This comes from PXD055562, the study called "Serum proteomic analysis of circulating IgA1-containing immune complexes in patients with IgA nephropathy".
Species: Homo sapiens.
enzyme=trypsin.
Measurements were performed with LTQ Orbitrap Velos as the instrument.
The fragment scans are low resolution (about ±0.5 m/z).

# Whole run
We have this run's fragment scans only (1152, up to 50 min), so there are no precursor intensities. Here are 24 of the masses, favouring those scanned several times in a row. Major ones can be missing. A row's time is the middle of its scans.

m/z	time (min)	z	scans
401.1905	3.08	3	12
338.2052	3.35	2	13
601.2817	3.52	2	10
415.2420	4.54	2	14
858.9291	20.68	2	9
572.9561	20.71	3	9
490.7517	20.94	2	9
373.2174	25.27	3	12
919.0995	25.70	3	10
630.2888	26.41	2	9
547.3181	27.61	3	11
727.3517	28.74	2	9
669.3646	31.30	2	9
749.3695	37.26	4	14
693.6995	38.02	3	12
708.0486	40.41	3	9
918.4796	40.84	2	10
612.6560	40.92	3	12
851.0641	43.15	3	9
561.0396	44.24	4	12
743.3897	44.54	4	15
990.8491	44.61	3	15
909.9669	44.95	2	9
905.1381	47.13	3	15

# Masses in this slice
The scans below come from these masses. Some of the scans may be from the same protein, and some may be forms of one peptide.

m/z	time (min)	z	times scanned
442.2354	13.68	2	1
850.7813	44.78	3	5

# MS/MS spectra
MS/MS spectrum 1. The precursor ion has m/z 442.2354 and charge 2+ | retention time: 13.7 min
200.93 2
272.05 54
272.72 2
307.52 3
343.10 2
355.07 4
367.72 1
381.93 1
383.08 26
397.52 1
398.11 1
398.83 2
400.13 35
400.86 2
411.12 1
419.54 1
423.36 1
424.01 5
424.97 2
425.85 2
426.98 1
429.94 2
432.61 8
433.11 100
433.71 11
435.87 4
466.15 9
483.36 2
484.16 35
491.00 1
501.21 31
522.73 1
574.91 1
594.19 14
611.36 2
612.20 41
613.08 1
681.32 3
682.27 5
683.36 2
Hits:
#1 GLEPSGAPR (0.35)
#2 other (0.65)
Identified fragments:
272.05: y2 or a3
343.10: y3
383.08: y4-NH3
400.13: y4
433.11: p-H2O++
466.15: b5-H2O
484.16: b5
594.19: b7-H2O
612.20: b7
613.08: b7 isotope
681.32: a8

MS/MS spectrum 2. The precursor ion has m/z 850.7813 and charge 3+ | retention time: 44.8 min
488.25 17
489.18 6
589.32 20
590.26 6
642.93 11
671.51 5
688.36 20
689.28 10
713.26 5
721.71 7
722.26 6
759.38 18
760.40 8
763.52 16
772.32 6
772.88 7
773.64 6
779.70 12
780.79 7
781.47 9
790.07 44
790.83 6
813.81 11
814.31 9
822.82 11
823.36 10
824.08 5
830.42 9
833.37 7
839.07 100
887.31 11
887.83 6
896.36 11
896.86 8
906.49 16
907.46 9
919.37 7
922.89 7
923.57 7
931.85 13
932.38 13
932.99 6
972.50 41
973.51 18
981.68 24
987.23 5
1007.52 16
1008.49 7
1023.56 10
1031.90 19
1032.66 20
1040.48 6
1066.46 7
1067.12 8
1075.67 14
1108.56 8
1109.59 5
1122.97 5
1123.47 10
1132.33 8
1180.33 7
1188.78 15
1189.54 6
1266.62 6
Hits:
#1 LTWASRQEPSQGTTTFAVTSILR (0.99)
Identified fragments:
488.25: y4
489.18: y4 isotope
589.32: y5
590.26: y5 isotope
642.93: b11++
688.36: y6
689.28: y6 isotope
721.71: b13++
759.38: y7
760.40: y7 isotope
763.52: b14-H2O++
772.32: b14++
779.70: y21+++
790.07: y15++
813.81: b15-H2O++
822.82: b15++
896.36: b16++
906.49: y8
907.46: y8 isotope
922.89: b17-H2O++
932.38: b17++
972.50: b8
973.51: b8 isotope
981.68: b18++
1007.52: y9
1008.49: y9 isotope
1031.90: b19++
1075.67: y20++ or b20++
1108.56: y10
1109.59: y10 isotope
1122.97: b21-H2O++
1132.33: b21++
1188.78: b22++
1266.62: y12

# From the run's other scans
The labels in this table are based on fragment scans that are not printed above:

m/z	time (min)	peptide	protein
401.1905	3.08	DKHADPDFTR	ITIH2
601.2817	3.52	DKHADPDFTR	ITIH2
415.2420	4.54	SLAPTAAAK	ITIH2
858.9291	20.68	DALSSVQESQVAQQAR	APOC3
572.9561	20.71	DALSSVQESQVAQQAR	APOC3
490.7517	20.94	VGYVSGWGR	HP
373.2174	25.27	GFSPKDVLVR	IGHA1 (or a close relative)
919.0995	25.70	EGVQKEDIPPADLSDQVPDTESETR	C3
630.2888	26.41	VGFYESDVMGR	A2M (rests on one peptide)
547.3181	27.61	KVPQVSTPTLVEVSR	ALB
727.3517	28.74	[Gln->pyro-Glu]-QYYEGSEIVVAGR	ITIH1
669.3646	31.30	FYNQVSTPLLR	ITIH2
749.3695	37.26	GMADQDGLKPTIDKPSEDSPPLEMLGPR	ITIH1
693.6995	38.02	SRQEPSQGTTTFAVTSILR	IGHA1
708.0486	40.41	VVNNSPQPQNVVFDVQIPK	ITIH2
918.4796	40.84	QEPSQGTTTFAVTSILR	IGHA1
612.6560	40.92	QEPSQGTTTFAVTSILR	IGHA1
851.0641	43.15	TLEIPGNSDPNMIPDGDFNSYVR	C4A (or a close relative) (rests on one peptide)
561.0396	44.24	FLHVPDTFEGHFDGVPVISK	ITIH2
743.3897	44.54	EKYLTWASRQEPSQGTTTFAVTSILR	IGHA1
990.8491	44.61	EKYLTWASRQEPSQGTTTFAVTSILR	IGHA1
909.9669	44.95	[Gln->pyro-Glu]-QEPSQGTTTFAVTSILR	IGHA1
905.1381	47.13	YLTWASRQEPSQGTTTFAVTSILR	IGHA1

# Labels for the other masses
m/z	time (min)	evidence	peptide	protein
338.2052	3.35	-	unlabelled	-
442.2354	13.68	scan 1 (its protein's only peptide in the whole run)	GLEPSGAPR (only a guess)	FAM83H, if the peptide is right (rests on one peptide)
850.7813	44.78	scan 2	LTWASRQEPSQGTTTFAVTSILR	IGHA1